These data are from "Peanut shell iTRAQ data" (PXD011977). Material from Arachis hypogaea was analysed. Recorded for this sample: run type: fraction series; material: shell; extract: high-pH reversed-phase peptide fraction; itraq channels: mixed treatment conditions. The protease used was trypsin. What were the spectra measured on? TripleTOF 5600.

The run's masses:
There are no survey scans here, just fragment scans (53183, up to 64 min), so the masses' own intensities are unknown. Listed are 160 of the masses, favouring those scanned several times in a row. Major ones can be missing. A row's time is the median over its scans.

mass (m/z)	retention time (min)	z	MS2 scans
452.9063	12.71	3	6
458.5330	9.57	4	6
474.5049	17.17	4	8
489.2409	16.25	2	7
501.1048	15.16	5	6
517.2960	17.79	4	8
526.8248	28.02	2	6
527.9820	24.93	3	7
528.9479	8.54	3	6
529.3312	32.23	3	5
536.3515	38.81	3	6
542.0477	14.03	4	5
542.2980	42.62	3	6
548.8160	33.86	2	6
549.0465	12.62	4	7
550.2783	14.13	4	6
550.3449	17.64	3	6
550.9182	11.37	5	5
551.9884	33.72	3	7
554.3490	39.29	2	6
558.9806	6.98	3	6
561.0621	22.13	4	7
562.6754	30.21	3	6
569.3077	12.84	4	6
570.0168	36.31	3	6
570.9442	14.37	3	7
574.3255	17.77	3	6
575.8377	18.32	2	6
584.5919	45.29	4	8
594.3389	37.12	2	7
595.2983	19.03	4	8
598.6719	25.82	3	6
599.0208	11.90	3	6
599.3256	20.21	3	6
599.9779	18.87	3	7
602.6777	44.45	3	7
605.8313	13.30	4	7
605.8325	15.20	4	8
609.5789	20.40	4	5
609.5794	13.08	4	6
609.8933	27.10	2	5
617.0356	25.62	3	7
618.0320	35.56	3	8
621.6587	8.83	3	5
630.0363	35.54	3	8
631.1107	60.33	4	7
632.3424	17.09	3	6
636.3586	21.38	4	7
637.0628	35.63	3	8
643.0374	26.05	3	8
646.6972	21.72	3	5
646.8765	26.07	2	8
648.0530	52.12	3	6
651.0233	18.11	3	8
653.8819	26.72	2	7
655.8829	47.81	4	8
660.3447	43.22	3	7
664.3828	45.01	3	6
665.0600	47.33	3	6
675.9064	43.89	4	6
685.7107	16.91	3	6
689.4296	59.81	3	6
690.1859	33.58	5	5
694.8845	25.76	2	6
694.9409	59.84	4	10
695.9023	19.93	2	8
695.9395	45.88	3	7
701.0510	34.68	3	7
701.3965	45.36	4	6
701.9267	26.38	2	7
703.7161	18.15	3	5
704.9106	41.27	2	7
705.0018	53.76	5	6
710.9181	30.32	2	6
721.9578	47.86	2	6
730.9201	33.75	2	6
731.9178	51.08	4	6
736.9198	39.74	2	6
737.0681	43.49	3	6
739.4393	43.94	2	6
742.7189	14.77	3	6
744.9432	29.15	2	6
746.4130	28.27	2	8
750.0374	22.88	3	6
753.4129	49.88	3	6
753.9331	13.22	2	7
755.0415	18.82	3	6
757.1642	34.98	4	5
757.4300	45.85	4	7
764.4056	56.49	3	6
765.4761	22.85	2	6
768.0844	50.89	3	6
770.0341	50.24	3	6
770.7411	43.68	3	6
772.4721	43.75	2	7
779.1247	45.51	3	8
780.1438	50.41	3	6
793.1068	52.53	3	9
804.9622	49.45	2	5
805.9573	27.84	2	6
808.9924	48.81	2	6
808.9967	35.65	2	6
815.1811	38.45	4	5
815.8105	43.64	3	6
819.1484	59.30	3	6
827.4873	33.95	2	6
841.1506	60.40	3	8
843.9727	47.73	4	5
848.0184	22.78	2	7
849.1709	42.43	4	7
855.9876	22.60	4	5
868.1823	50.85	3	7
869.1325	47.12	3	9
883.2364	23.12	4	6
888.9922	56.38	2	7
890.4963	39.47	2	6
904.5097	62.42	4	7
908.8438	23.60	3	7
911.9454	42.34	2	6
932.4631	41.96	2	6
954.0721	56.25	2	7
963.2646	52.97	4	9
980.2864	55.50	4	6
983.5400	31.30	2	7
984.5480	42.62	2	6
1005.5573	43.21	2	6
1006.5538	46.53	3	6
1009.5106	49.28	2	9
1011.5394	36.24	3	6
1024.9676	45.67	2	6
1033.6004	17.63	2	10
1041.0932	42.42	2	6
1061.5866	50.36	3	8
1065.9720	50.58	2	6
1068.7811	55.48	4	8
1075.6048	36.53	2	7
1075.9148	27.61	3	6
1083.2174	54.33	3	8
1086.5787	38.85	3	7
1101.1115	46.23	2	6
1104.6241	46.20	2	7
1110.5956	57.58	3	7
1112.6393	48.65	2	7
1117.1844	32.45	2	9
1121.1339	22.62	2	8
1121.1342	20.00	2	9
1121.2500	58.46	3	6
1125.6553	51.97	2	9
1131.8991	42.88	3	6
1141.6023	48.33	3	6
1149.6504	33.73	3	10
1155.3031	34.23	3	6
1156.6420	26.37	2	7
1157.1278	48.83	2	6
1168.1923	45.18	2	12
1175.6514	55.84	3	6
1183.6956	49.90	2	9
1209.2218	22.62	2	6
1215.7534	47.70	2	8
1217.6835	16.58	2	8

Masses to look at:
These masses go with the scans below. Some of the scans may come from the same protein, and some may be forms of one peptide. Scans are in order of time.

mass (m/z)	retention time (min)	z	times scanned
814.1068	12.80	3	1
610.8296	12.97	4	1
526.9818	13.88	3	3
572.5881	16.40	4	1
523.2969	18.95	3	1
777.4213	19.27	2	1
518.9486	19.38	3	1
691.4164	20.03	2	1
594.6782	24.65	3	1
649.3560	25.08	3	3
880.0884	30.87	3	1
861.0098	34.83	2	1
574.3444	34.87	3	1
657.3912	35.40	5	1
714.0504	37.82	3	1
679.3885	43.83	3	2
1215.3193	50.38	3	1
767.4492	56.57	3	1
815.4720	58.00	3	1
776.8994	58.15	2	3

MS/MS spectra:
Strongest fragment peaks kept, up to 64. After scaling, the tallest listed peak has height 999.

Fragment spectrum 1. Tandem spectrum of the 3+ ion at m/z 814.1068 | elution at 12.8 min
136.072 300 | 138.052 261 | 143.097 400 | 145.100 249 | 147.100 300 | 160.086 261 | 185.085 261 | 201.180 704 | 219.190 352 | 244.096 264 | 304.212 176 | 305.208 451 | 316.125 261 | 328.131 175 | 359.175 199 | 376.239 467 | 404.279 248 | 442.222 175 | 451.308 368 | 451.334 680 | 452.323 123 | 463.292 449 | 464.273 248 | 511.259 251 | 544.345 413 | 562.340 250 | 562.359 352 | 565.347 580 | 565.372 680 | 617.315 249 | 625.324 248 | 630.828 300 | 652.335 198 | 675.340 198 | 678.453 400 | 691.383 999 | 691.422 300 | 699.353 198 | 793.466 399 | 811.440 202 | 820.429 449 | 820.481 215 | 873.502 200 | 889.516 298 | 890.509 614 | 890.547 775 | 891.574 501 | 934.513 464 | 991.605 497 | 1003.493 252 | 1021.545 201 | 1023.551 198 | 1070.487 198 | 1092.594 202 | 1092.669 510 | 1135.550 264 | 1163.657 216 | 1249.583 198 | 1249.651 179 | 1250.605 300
Peptide matches:
- [iTRAQ8plex]-ASVEENSNNVTTPDLNK[iTRAQ8plex], probability 0.99
From: SAP domain-containing protein (Ahy_B10g102140, A0A444X191)
Marked peaks:
305.208: cleaved tag
316.125: internal-NSN
451.308: y1
544.345: b3-H2O
562.359: b3
565.372: y2
678.453: y3
691.383: b4
793.466: y4
820.429: b5
873.502: y5-NH3
890.509: y5
1003.493: b7-H2O
1092.594: y7
1135.550: b8
1249.583: b9

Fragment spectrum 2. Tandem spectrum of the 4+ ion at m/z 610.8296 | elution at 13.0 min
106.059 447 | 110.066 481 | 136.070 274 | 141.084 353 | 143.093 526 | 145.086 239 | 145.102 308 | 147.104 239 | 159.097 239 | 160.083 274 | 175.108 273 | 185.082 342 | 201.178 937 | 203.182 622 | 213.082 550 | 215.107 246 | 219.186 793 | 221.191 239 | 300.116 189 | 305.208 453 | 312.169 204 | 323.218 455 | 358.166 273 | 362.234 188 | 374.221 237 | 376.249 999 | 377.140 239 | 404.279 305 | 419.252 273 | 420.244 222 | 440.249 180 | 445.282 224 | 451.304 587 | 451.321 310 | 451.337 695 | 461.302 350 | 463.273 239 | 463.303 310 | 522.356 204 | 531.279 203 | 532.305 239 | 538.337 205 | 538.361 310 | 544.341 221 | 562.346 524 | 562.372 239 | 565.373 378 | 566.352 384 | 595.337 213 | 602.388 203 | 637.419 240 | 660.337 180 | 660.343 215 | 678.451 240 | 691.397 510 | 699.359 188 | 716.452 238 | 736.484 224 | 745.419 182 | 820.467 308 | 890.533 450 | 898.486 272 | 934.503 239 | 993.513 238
Same neutral mass as scan 1, at another charge and at about the same time. Shared peaks include that scan's b3, b4, y2 and y3.
Peptide matches:
- [iTRAQ8plex]-ASVEENSNNVTTPDLNK[iTRAQ8plex], probability 0.90
From: SAP domain-containing protein (Ahy_B10g102140, A0A444X191)
Marked peaks:
376.249: b1
445.282: b2-H2O
451.321: y1
463.273: b2
544.341: b3-H2O
562.346: b3
565.373: y2
678.451: y3
691.397: b4
890.533: y5

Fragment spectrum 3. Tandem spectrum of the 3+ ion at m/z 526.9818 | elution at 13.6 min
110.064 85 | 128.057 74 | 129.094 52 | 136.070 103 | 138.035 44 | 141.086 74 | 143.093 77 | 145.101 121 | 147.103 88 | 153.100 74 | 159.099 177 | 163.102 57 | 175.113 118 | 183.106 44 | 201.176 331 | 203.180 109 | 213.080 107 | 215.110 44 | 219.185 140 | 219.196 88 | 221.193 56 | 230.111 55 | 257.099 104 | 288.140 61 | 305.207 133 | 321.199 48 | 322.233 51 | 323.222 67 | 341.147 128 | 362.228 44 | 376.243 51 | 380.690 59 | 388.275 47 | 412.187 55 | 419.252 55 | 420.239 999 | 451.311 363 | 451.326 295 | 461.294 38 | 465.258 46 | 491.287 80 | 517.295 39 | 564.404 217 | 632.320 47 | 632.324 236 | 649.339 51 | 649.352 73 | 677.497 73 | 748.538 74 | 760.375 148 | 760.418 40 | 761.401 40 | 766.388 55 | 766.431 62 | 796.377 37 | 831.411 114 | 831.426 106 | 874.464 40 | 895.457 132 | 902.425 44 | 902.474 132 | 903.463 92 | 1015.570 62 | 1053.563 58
Peptide matches:
- [iTRAQ8plex]-DPDQAALLK[iTRAQ8plex], probability 0.99
From: Chlorophyll a-b binding protein, chloroplastic (Ahy_B05g074170, A0A444YY35)
Marked peaks:
341.147: internal-PDQ
420.239: b1
451.311: y1
517.295: b2
564.404: y2
632.320: b3
677.497: y3
748.538: y4
760.375: b4
831.411: b5

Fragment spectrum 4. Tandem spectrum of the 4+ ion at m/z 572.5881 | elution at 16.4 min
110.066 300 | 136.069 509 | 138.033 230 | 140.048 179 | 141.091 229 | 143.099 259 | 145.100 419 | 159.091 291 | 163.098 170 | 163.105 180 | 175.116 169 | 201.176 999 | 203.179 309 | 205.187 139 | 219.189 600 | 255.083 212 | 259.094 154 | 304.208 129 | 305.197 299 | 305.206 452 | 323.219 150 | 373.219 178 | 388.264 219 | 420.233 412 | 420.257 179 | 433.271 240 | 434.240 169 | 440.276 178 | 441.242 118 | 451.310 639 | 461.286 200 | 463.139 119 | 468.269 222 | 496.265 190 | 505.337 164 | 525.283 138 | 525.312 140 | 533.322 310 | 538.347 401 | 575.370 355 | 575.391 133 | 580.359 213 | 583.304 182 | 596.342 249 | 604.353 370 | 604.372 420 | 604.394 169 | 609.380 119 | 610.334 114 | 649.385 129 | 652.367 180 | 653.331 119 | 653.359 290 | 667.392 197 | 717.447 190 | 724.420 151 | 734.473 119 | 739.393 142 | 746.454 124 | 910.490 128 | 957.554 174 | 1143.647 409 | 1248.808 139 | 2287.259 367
Peptide matches:
- [iTRAQ8plex]-DLAIK[iTRAQ8plex]VENEESK[iTRAQ8plex], probability 0.99
From: SAP domain-containing protein (Ahy_B10g102140, A0A444X191)
Marked peaks:
420.233: b1
451.310: y1
505.337: a2
533.322: b2
538.347: y2
575.370: b5 2+
604.353: b3
649.385: y3-H2O
667.392: y3
717.447: b4
746.454: b8 2+
910.490: y5
1248.808: b6

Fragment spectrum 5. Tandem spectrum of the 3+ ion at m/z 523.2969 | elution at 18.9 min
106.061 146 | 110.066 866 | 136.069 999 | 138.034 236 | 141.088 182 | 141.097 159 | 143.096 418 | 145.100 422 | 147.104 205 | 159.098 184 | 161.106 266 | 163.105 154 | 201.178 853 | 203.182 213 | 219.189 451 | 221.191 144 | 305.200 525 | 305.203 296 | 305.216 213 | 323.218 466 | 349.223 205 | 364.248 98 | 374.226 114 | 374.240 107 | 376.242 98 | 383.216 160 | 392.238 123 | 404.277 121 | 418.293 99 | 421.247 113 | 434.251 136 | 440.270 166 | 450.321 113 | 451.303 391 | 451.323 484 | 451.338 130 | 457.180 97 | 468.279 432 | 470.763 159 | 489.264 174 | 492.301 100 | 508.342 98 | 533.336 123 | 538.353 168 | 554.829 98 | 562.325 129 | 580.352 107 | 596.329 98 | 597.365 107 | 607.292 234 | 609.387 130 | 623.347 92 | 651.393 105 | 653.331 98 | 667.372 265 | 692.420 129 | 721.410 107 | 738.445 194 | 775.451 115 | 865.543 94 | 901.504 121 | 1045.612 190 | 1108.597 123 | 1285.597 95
Peptide matches:
- [iTRAQ8plex]-YQAYELIHAR, probability 0.90
From: Chlorophyll a-b binding protein, chloroplastic (Ahy_B05g074170, A0A444YY35)
Marked peaks:
305.200: y5 2+
305.216: cleaved tag
383.216: y3
468.279: b1
596.329: b2
609.387: y5
653.331: b8-NH3 2+
667.372: b3
721.410: y6-NH3
738.445: y6
901.504: y7

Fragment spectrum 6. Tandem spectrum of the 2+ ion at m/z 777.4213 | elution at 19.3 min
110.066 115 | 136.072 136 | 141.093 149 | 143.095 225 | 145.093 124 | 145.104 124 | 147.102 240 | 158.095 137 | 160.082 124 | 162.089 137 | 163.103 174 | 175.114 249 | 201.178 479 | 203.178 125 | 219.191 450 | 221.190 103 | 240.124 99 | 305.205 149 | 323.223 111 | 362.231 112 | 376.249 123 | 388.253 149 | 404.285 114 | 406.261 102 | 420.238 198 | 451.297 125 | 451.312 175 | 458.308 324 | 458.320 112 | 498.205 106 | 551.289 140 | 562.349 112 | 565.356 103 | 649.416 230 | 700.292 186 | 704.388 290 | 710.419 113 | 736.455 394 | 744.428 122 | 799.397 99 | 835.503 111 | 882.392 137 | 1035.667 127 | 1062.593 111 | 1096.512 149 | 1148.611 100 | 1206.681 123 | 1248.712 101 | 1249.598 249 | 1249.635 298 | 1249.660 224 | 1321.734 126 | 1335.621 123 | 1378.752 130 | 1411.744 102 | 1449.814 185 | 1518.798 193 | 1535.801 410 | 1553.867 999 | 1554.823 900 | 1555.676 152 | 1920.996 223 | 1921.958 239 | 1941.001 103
Peptide matches:
- [iTRAQ8plex]-TTVEDMDLAVR, probability 0.80
- [iTRAQ8plex]-TTVEDMDIAVR, probability 0.10
The I/L forms fit the peaks equally well.
From: glucomannan 4-beta-mannosyltransferase (Ahy_A03g016994, A0A445E4W7)
Marked peaks under the best match:
158.095: y1-NH3
406.261: b1
458.308: y4
704.388: y6
1096.512: b7

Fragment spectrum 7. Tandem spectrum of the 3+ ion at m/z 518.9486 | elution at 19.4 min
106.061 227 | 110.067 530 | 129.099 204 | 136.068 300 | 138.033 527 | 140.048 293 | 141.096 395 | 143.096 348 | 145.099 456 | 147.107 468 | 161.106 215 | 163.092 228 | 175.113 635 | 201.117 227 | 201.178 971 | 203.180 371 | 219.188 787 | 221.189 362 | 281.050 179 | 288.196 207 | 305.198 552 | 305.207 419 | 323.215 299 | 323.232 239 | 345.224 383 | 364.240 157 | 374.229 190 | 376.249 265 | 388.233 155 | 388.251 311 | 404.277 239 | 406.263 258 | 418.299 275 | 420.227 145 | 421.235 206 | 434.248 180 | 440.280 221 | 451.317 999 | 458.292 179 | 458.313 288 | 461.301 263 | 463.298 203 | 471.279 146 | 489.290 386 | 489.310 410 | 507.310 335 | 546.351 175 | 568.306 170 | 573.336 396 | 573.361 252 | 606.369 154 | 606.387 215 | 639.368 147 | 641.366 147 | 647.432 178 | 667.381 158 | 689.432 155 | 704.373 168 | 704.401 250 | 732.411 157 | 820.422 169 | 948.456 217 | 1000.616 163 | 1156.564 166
Peptide matches:
- [iTRAQ8plex]-TTVEDMDLAVR selected as M+1, probability 0.45
- [iTRAQ8plex]-TTVEDMDIAVR selected as M+1, probability 0.45
The I/L forms fit the peaks equally well.
From: glucomannan 4-beta-mannosyltransferase (Ahy_A03g016994, A0A445E4W7)
Marked peaks under the best match:
345.224: y3
406.263: b1
458.313: y4
489.290: b2-H2O
507.310: b2
573.336: y5
606.369: b3
704.373: y6
948.456: y8

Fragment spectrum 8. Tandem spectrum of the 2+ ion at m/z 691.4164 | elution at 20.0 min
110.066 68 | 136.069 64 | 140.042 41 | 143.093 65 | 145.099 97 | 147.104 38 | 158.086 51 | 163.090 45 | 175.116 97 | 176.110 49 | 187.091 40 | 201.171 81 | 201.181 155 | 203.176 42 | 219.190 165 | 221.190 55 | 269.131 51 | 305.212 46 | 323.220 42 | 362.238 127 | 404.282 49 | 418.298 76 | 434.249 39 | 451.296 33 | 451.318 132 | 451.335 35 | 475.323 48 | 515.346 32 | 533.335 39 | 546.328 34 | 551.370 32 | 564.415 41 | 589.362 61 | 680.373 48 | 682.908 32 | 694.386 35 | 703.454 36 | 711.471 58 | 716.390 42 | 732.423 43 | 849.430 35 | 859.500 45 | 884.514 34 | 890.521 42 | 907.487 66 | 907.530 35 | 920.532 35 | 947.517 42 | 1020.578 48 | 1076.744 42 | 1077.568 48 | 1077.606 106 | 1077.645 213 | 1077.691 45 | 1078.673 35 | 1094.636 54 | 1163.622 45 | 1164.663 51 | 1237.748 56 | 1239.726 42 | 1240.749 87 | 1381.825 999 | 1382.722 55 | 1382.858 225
Peptide matches:
- [iTRAQ8plex]-GINITYQIR, probability 0.90
From: glucomannan 4-beta-mannosyltransferase (Ahy_A03g016994, A0A445E4W7)
Marked peaks:
175.116: y1
305.212: cleaved tag
362.238: b1
475.323: b2
589.362: b3
680.373: y5
682.908: p-NH3 2+
907.487: y7
1020.578: y8
1077.606: b7-NH3
1094.636: b7

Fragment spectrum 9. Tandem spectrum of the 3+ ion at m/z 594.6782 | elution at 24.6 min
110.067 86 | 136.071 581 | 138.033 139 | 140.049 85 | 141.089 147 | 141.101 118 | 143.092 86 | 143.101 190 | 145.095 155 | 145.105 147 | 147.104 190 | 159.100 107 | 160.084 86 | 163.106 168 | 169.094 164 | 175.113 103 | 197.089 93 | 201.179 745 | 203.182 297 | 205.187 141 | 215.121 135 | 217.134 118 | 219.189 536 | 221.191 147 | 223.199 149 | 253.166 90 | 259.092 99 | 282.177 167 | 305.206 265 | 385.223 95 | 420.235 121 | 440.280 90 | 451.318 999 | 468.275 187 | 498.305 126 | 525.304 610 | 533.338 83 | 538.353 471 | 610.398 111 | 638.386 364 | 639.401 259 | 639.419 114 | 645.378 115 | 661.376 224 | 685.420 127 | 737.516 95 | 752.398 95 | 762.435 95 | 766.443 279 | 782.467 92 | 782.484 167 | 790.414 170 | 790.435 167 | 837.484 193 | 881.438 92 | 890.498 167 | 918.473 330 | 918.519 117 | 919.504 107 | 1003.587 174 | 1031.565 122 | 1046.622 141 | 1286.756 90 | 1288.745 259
Peptide matches:
- [iTRAQ8plex]-YGIQAYPFSK[iTRAQ8plex], probability 0.99
From: protein-disulfide reductase (Ahy_A07g034750, A0A445CCM1)
Marked peaks:
440.280: a1
451.318: y1
468.275: b1
525.304: b2
538.353: y2
610.398: a3
638.386: b3
685.420: y3
766.443: b4
782.467: y4
837.484: b5

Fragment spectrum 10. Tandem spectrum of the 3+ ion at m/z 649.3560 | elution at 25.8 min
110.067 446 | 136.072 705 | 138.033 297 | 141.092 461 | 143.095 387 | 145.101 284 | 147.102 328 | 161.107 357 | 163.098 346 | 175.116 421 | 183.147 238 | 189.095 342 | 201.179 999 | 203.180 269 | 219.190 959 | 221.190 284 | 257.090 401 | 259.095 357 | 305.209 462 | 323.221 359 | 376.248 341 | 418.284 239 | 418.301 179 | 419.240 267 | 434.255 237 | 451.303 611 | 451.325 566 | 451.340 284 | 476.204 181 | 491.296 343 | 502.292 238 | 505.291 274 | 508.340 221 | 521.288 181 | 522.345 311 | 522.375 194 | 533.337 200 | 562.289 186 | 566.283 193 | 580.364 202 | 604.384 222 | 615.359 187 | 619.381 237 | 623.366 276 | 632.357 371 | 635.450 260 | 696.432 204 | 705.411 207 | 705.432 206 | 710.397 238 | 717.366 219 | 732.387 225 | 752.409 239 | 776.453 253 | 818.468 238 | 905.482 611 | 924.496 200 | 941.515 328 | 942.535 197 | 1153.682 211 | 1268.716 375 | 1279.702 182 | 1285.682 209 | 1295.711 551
Peptide matches: no reliable match

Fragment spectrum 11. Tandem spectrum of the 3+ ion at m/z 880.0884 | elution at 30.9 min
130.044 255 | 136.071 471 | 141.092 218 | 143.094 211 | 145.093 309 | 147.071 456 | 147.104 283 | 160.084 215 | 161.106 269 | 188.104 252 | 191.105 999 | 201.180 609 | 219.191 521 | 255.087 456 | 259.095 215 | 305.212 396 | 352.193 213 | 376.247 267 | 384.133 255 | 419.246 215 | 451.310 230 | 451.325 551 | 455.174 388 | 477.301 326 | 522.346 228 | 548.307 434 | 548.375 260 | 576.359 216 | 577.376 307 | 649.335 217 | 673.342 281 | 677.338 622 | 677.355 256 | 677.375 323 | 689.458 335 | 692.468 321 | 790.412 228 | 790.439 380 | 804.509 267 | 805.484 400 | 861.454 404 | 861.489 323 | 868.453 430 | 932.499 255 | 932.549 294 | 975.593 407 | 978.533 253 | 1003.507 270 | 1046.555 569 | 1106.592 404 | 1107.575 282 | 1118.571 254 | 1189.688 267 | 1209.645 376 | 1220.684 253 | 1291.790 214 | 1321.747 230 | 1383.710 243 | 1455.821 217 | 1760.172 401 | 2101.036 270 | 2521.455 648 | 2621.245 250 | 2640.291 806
Peptide matches:
- [iTRAQ8plex]-NEELAANYLLDHM[Oxidation]HEFDEQ, probability 0.90
From: Ubiquitin receptor RAD23 (Ahy_A09g042019, A0A445BEN5)
Marked peaks:
259.095: y2-NH3
305.212: cleaved tag
548.307: b2
649.335: a3
677.338: b3
790.412: b4
861.454: b5
932.499: b6
1046.555: b7
2101.036: b15

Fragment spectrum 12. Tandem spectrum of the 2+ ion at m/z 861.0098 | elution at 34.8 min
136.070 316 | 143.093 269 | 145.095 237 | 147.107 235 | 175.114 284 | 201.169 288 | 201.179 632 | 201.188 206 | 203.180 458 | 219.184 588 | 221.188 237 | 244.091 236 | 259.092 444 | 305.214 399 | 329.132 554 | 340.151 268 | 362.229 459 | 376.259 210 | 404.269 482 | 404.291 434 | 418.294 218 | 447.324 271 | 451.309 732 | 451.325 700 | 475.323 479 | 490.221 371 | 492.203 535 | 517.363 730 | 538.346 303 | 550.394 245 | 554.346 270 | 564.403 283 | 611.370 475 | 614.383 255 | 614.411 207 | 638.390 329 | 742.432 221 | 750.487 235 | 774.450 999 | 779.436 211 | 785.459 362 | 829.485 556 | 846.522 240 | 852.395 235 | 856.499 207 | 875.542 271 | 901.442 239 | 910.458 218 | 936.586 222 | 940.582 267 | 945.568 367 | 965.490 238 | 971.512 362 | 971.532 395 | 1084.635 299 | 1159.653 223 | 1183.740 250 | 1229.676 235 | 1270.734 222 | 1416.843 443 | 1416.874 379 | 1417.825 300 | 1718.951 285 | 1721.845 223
Peptide matches:
- [iTRAQ8plex]-GIYFADLVSK[iTRAQ8plex], probability 0.99
From: Poly [ADP-ribose] polymerase (Ahy_A06g026358, A0A445CK95)
Marked peaks:
305.214: cleaved tag
447.324: a2
451.325: y1
475.323: b2
538.346: y2
638.390: b3
785.459: b4
856.499: b5
936.586: y6
971.512: b6
1229.676: y8-NH3
1270.734: b9

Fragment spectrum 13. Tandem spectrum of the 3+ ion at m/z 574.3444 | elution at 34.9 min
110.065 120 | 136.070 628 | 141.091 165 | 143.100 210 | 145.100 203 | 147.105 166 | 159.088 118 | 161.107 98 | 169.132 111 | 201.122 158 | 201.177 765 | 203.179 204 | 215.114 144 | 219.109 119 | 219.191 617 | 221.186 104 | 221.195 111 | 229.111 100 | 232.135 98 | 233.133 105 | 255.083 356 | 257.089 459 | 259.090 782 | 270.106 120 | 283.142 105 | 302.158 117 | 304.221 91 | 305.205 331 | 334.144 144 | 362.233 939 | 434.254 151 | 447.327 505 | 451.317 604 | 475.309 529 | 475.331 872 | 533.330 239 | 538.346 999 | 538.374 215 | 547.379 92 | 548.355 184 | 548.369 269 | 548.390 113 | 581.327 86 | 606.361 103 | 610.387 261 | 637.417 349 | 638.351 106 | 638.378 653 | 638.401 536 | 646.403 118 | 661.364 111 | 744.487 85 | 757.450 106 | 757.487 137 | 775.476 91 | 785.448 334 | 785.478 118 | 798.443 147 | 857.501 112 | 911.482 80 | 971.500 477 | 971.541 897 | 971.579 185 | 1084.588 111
Same neutral mass as scan 12, at another charge and at about the same time. Recurring here: that scan's b3, b4, b6, y1 and y2.
Peptide matches:
- [iTRAQ8plex]-GIYFADLVSK[iTRAQ8plex], probability 0.99
From: Poly [ADP-ribose] polymerase (Ahy_A06g026358, A0A445CK95)
Marked peaks:
362.233: b1
447.327: a2
451.317: y1
475.309: b2
538.346: y2
610.387: a3
637.417: y3
638.378: b3
757.450: a4
785.448: b4
971.500: b6
1084.588: b7

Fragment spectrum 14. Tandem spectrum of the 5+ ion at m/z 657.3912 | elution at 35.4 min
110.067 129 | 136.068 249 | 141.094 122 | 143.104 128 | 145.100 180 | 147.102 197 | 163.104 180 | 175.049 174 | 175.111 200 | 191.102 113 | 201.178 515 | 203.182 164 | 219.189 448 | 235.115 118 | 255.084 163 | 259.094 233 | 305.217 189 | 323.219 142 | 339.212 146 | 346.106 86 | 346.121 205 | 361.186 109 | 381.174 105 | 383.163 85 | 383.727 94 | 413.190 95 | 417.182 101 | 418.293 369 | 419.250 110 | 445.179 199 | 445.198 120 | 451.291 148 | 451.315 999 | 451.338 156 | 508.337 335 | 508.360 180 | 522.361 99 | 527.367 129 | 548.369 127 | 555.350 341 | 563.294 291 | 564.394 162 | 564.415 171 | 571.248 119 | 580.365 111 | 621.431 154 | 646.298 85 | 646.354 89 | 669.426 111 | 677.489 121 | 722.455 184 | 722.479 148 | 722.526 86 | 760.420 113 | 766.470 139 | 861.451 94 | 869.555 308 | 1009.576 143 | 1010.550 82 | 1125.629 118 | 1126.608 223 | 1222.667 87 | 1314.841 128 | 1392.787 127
Against scan 3, this peptide measures about 1704.00 Da heavier. The peaks in common include scan 3's y1, y2 and y3.
Peptide matches:
- [iTRAQ8plex]-LHPGGPFDPLGLAK[iTRAQ8plex]DPDQAALLK[iTRAQ8plex], probability 0.90
From: Chlorophyll a-b binding protein, chloroplastic (Ahy_B05g074170, A0A444YY35)
Marked peaks:
383.727: b5 2+
418.293: b1
451.315: y1
527.367: a2
555.350: b2
563.294: b8 2+
564.394: y2
571.248: internal-PGGPFD
677.489: y3
1010.550: b7
1222.667: b9

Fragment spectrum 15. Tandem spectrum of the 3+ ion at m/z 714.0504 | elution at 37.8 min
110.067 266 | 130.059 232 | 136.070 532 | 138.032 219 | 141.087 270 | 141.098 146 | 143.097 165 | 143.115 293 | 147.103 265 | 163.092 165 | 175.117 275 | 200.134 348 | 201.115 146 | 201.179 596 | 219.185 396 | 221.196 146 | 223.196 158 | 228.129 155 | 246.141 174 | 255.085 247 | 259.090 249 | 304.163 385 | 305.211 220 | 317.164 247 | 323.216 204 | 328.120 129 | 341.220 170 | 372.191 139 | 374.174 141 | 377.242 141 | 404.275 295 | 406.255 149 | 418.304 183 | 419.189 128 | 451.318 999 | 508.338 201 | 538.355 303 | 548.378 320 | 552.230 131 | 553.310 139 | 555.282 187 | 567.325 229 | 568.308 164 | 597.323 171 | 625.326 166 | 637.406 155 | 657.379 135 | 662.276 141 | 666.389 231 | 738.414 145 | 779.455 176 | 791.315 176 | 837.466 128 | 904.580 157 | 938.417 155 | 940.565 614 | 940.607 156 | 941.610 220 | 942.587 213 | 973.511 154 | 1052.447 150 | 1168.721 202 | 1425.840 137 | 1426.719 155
Peptide matches: unassigned

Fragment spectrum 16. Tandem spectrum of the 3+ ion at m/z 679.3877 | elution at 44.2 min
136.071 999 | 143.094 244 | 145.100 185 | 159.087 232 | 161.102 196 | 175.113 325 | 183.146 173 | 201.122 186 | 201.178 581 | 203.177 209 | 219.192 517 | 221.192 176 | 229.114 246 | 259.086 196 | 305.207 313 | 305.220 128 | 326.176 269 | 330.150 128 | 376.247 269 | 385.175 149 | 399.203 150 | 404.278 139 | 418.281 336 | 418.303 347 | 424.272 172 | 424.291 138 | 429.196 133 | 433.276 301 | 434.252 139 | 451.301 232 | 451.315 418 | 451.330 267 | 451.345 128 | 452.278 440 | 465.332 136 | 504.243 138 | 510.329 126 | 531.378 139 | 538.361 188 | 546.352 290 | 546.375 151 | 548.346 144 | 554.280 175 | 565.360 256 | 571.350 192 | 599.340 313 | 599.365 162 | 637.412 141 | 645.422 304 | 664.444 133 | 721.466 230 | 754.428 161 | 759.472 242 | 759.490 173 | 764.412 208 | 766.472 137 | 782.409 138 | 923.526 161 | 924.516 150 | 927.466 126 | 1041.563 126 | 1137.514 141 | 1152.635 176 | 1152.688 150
Peptide matches:
- [iTRAQ8plex]-FFPLDIDYGVNK[iTRAQ8plex], probability 0.75
- something unlisted, probability 0.25
From: Poly [ADP-ribose] polymerase (Ahy_A06g026358, A0A445CK95), if the peptide is right
Marked peaks:
424.291: a1
434.252: y5-NH3 2+
451.315: y1
452.278: b1
565.360: y2
571.350: a2
599.340: b2
924.516: b5
1152.635: b7

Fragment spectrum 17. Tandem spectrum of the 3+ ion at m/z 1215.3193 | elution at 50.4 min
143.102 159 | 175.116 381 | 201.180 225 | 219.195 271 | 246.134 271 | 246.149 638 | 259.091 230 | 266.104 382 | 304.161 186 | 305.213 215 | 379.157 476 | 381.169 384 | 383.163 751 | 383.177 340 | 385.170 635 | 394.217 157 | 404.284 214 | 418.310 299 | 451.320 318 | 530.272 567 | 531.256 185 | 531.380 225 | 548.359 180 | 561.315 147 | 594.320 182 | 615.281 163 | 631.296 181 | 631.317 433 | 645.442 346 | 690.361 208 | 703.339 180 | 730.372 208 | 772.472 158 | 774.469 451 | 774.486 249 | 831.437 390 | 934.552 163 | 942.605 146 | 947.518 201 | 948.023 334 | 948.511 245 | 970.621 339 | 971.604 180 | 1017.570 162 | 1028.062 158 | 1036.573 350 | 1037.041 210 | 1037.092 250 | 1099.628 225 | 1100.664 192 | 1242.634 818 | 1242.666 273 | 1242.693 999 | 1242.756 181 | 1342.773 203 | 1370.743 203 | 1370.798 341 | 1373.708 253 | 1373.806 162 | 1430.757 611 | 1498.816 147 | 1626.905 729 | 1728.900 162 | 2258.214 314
Peptide matches:
- [iTRAQ8plex]-LINEPVEGGEGNLFGQLAAGMPQSVTVTPEER, probability 0.90
From: Ubiquitin receptor RAD23 (Ahy_A09g042019, A0A445BEN5)
Marked peaks:
175.116: y1
304.161: y2
305.213: cleaved tag
531.380: b2
631.296: y5
730.372: y6
774.469: b4
1099.628: b7
1242.634: y11

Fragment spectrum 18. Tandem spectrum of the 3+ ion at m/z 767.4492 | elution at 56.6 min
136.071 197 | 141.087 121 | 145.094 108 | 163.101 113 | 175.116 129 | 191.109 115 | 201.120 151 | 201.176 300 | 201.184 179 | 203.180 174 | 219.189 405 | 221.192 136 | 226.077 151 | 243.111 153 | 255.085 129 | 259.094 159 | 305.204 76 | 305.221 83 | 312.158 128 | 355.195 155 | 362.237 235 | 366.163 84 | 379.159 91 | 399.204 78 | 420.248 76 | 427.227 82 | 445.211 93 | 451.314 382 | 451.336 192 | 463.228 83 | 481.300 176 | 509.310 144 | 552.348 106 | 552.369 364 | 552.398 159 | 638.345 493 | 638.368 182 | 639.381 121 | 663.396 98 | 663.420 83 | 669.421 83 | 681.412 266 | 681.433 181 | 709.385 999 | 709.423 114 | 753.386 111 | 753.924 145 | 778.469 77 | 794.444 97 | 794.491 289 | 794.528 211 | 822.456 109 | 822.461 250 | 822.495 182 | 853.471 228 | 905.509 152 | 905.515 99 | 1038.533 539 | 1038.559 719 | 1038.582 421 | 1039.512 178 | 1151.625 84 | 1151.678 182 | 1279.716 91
Peptide matches:
- [iTRAQ8plex]-GFEALTDIQNLLETK[iTRAQ8plex], probability 0.99
From: Poly [ADP-ribose] polymerase (Ahy_A06g026358, A0A445CK95)
Marked peaks:
362.237: b1
451.314: y1
481.300: a2
509.310: b2
552.369: y2
638.345: b3
663.396: y3-H2O
681.412: y3
709.385: b4
794.491: y4
822.461: b5
905.509: b6-H2O
1038.533: b7
1151.625: b8

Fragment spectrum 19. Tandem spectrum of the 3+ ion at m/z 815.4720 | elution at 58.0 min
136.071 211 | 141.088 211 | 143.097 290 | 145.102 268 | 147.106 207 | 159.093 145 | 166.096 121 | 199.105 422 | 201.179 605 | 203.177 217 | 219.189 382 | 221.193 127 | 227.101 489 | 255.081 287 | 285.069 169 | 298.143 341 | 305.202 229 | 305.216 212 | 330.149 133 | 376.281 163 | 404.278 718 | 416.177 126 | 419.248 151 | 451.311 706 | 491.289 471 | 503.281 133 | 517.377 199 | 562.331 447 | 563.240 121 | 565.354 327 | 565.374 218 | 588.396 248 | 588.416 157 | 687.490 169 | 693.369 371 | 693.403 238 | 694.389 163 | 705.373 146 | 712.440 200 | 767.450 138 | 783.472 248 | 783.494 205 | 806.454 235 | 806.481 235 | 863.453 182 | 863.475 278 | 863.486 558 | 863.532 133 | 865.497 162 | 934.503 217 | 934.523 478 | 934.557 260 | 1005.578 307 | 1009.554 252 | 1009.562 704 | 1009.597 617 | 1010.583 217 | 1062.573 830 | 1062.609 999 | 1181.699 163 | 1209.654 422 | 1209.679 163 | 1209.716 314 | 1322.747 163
Peptide matches:
- [iTRAQ8plex]-WAMLGAAGFIIPEAFNK[iTRAQ8plex], probability 0.99
From: Chlorophyll a-b binding protein, chloroplastic (Ahy_B05g074170, A0A444YY35)
Marked peaks:
159.093: imm. W
451.311: y1
491.289: b1
562.331: b2
565.354: y2
693.369: b3
712.440: y3
783.472: y4
806.454: b4
863.475: b5
934.503: b6
1009.562: y6
1062.573: b8
1209.654: b9
1322.747: b10

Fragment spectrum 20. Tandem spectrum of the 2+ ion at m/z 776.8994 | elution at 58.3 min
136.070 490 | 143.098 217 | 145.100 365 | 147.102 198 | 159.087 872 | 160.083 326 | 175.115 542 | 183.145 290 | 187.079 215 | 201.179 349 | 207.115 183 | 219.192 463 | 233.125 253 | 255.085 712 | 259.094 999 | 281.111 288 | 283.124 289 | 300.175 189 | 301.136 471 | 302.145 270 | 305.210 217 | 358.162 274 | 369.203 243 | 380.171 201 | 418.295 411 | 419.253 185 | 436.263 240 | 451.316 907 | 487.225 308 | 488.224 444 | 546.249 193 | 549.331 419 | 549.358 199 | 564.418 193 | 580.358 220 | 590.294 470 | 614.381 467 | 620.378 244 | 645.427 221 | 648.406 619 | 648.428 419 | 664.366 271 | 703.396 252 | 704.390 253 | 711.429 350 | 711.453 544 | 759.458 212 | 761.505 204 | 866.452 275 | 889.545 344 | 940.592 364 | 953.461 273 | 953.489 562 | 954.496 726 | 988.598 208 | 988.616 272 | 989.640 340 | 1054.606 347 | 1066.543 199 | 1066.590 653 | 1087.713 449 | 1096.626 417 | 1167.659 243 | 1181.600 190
Peptide matches: no reliable match

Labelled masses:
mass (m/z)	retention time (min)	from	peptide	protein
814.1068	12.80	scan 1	[iTRAQ8plex]-ASVEENSNNVTTPDLNK[iTRAQ8plex]	SAP domain-containing protein (A0A444X191)
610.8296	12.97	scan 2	[iTRAQ8plex]-ASVEENSNNVTTPDLNK[iTRAQ8plex]	SAP domain-containing protein (A0A444X191)
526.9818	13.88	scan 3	[iTRAQ8plex]-DPDQAALLK[iTRAQ8plex]	Chlorophyll a-b binding protein, chloroplastic (A0A444YY35)
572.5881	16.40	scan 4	[iTRAQ8plex]-DLAIK[iTRAQ8plex]VENEESK[iTRAQ8plex]	SAP domain-containing protein (A0A444X191)
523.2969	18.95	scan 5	[iTRAQ8plex]-YQAYELIHAR	Chlorophyll a-b binding protein, chloroplastic (A0A444YY35)
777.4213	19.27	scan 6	[iTRAQ8plex]-TTVEDMDLAVR (I or L uncertain)	glucomannan 4-beta-mannosyltransferase (A0A445E4W7)
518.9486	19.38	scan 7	[iTRAQ8plex]-TTVEDMDLAVR selected as M+1 (I or L uncertain)	glucomannan 4-beta-mannosyltransferase (A0A445E4W7)
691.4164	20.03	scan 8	[iTRAQ8plex]-GINITYQIR	glucomannan 4-beta-mannosyltransferase (A0A445E4W7)
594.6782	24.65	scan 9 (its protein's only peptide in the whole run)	[iTRAQ8plex]-YGIQAYPFSK[iTRAQ8plex]	protein-disulfide reductase (A0A445CCM1) (rests on one peptide)
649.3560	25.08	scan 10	no label	-
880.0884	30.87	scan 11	[iTRAQ8plex]-NEELAANYLLDHM[Oxidation]HEFDEQ	Ubiquitin receptor RAD23 (A0A445BEN5)
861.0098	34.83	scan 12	[iTRAQ8plex]-GIYFADLVSK[iTRAQ8plex]	Poly [ADP-ribose] polymerase (A0A445CK95)
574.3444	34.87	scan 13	[iTRAQ8plex]-GIYFADLVSK[iTRAQ8plex]	Poly [ADP-ribose] polymerase (A0A445CK95)
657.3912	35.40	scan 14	[iTRAQ8plex]-LHPGGPFDPLGLAK[iTRAQ8plex]DPDQAALLK[iTRAQ8plex]	Chlorophyll a-b binding protein, chloroplastic (A0A444YY35)
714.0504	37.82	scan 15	no label	-
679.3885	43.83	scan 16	[iTRAQ8plex]-FFPLDIDYGVNK[iTRAQ8plex] (uncertain)	Poly [ADP-ribose] polymerase (A0A445CK95), if the peptide is right
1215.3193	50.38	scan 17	[iTRAQ8plex]-LINEPVEGGEGNLFGQLAAGMPQSVTVTPEER	Ubiquitin receptor RAD23 (A0A445BEN5)
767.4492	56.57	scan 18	[iTRAQ8plex]-GFEALTDIQNLLETK[iTRAQ8plex]	Poly [ADP-ribose] polymerase (A0A445CK95)
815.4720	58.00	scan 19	[iTRAQ8plex]-WAMLGAAGFIIPEAFNK[iTRAQ8plex]	Chlorophyll a-b binding protein, chloroplastic (A0A444YY35)
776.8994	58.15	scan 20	no label	-

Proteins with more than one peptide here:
- Scans 1, 2 and 4: 2 peptides of SAP domain-containing protein (Ahy_B10g102140, A0A444X191). These scans cover residues 222-233 and 350-366 of its 730 residues.
- Scans 3, 5, 14 and 19: 4 peptides of Chlorophyll a-b binding protein, chloroplastic (Ahy_B05g074170, A0A444YY35). These scans cover residues 151-177 and 241-263 of its 321 residues.
- Scans 6, 7 and 8: 2 peptides of glucomannan 4-beta-mannosyltransferase (Ahy_A03g016994, A0A445E4W7). These scans cover residues 672-680 and 800-810 of its 1054 residues.
- Scans 11 and 17: 2 peptides of Ubiquitin receptor RAD23 (Ahy_A09g042019, A0A445BEN5). These scans cover residues 342-373 and 399-417 of its 417 residues.
- Scans 12, 13 and 18: 2 peptides of Poly [ADP-ribose] polymerase (Ahy_A06g026358, A0A445CK95). These scans cover residues 683-697 and 868-877 of its 985 residues. Scan 16 may belong here too.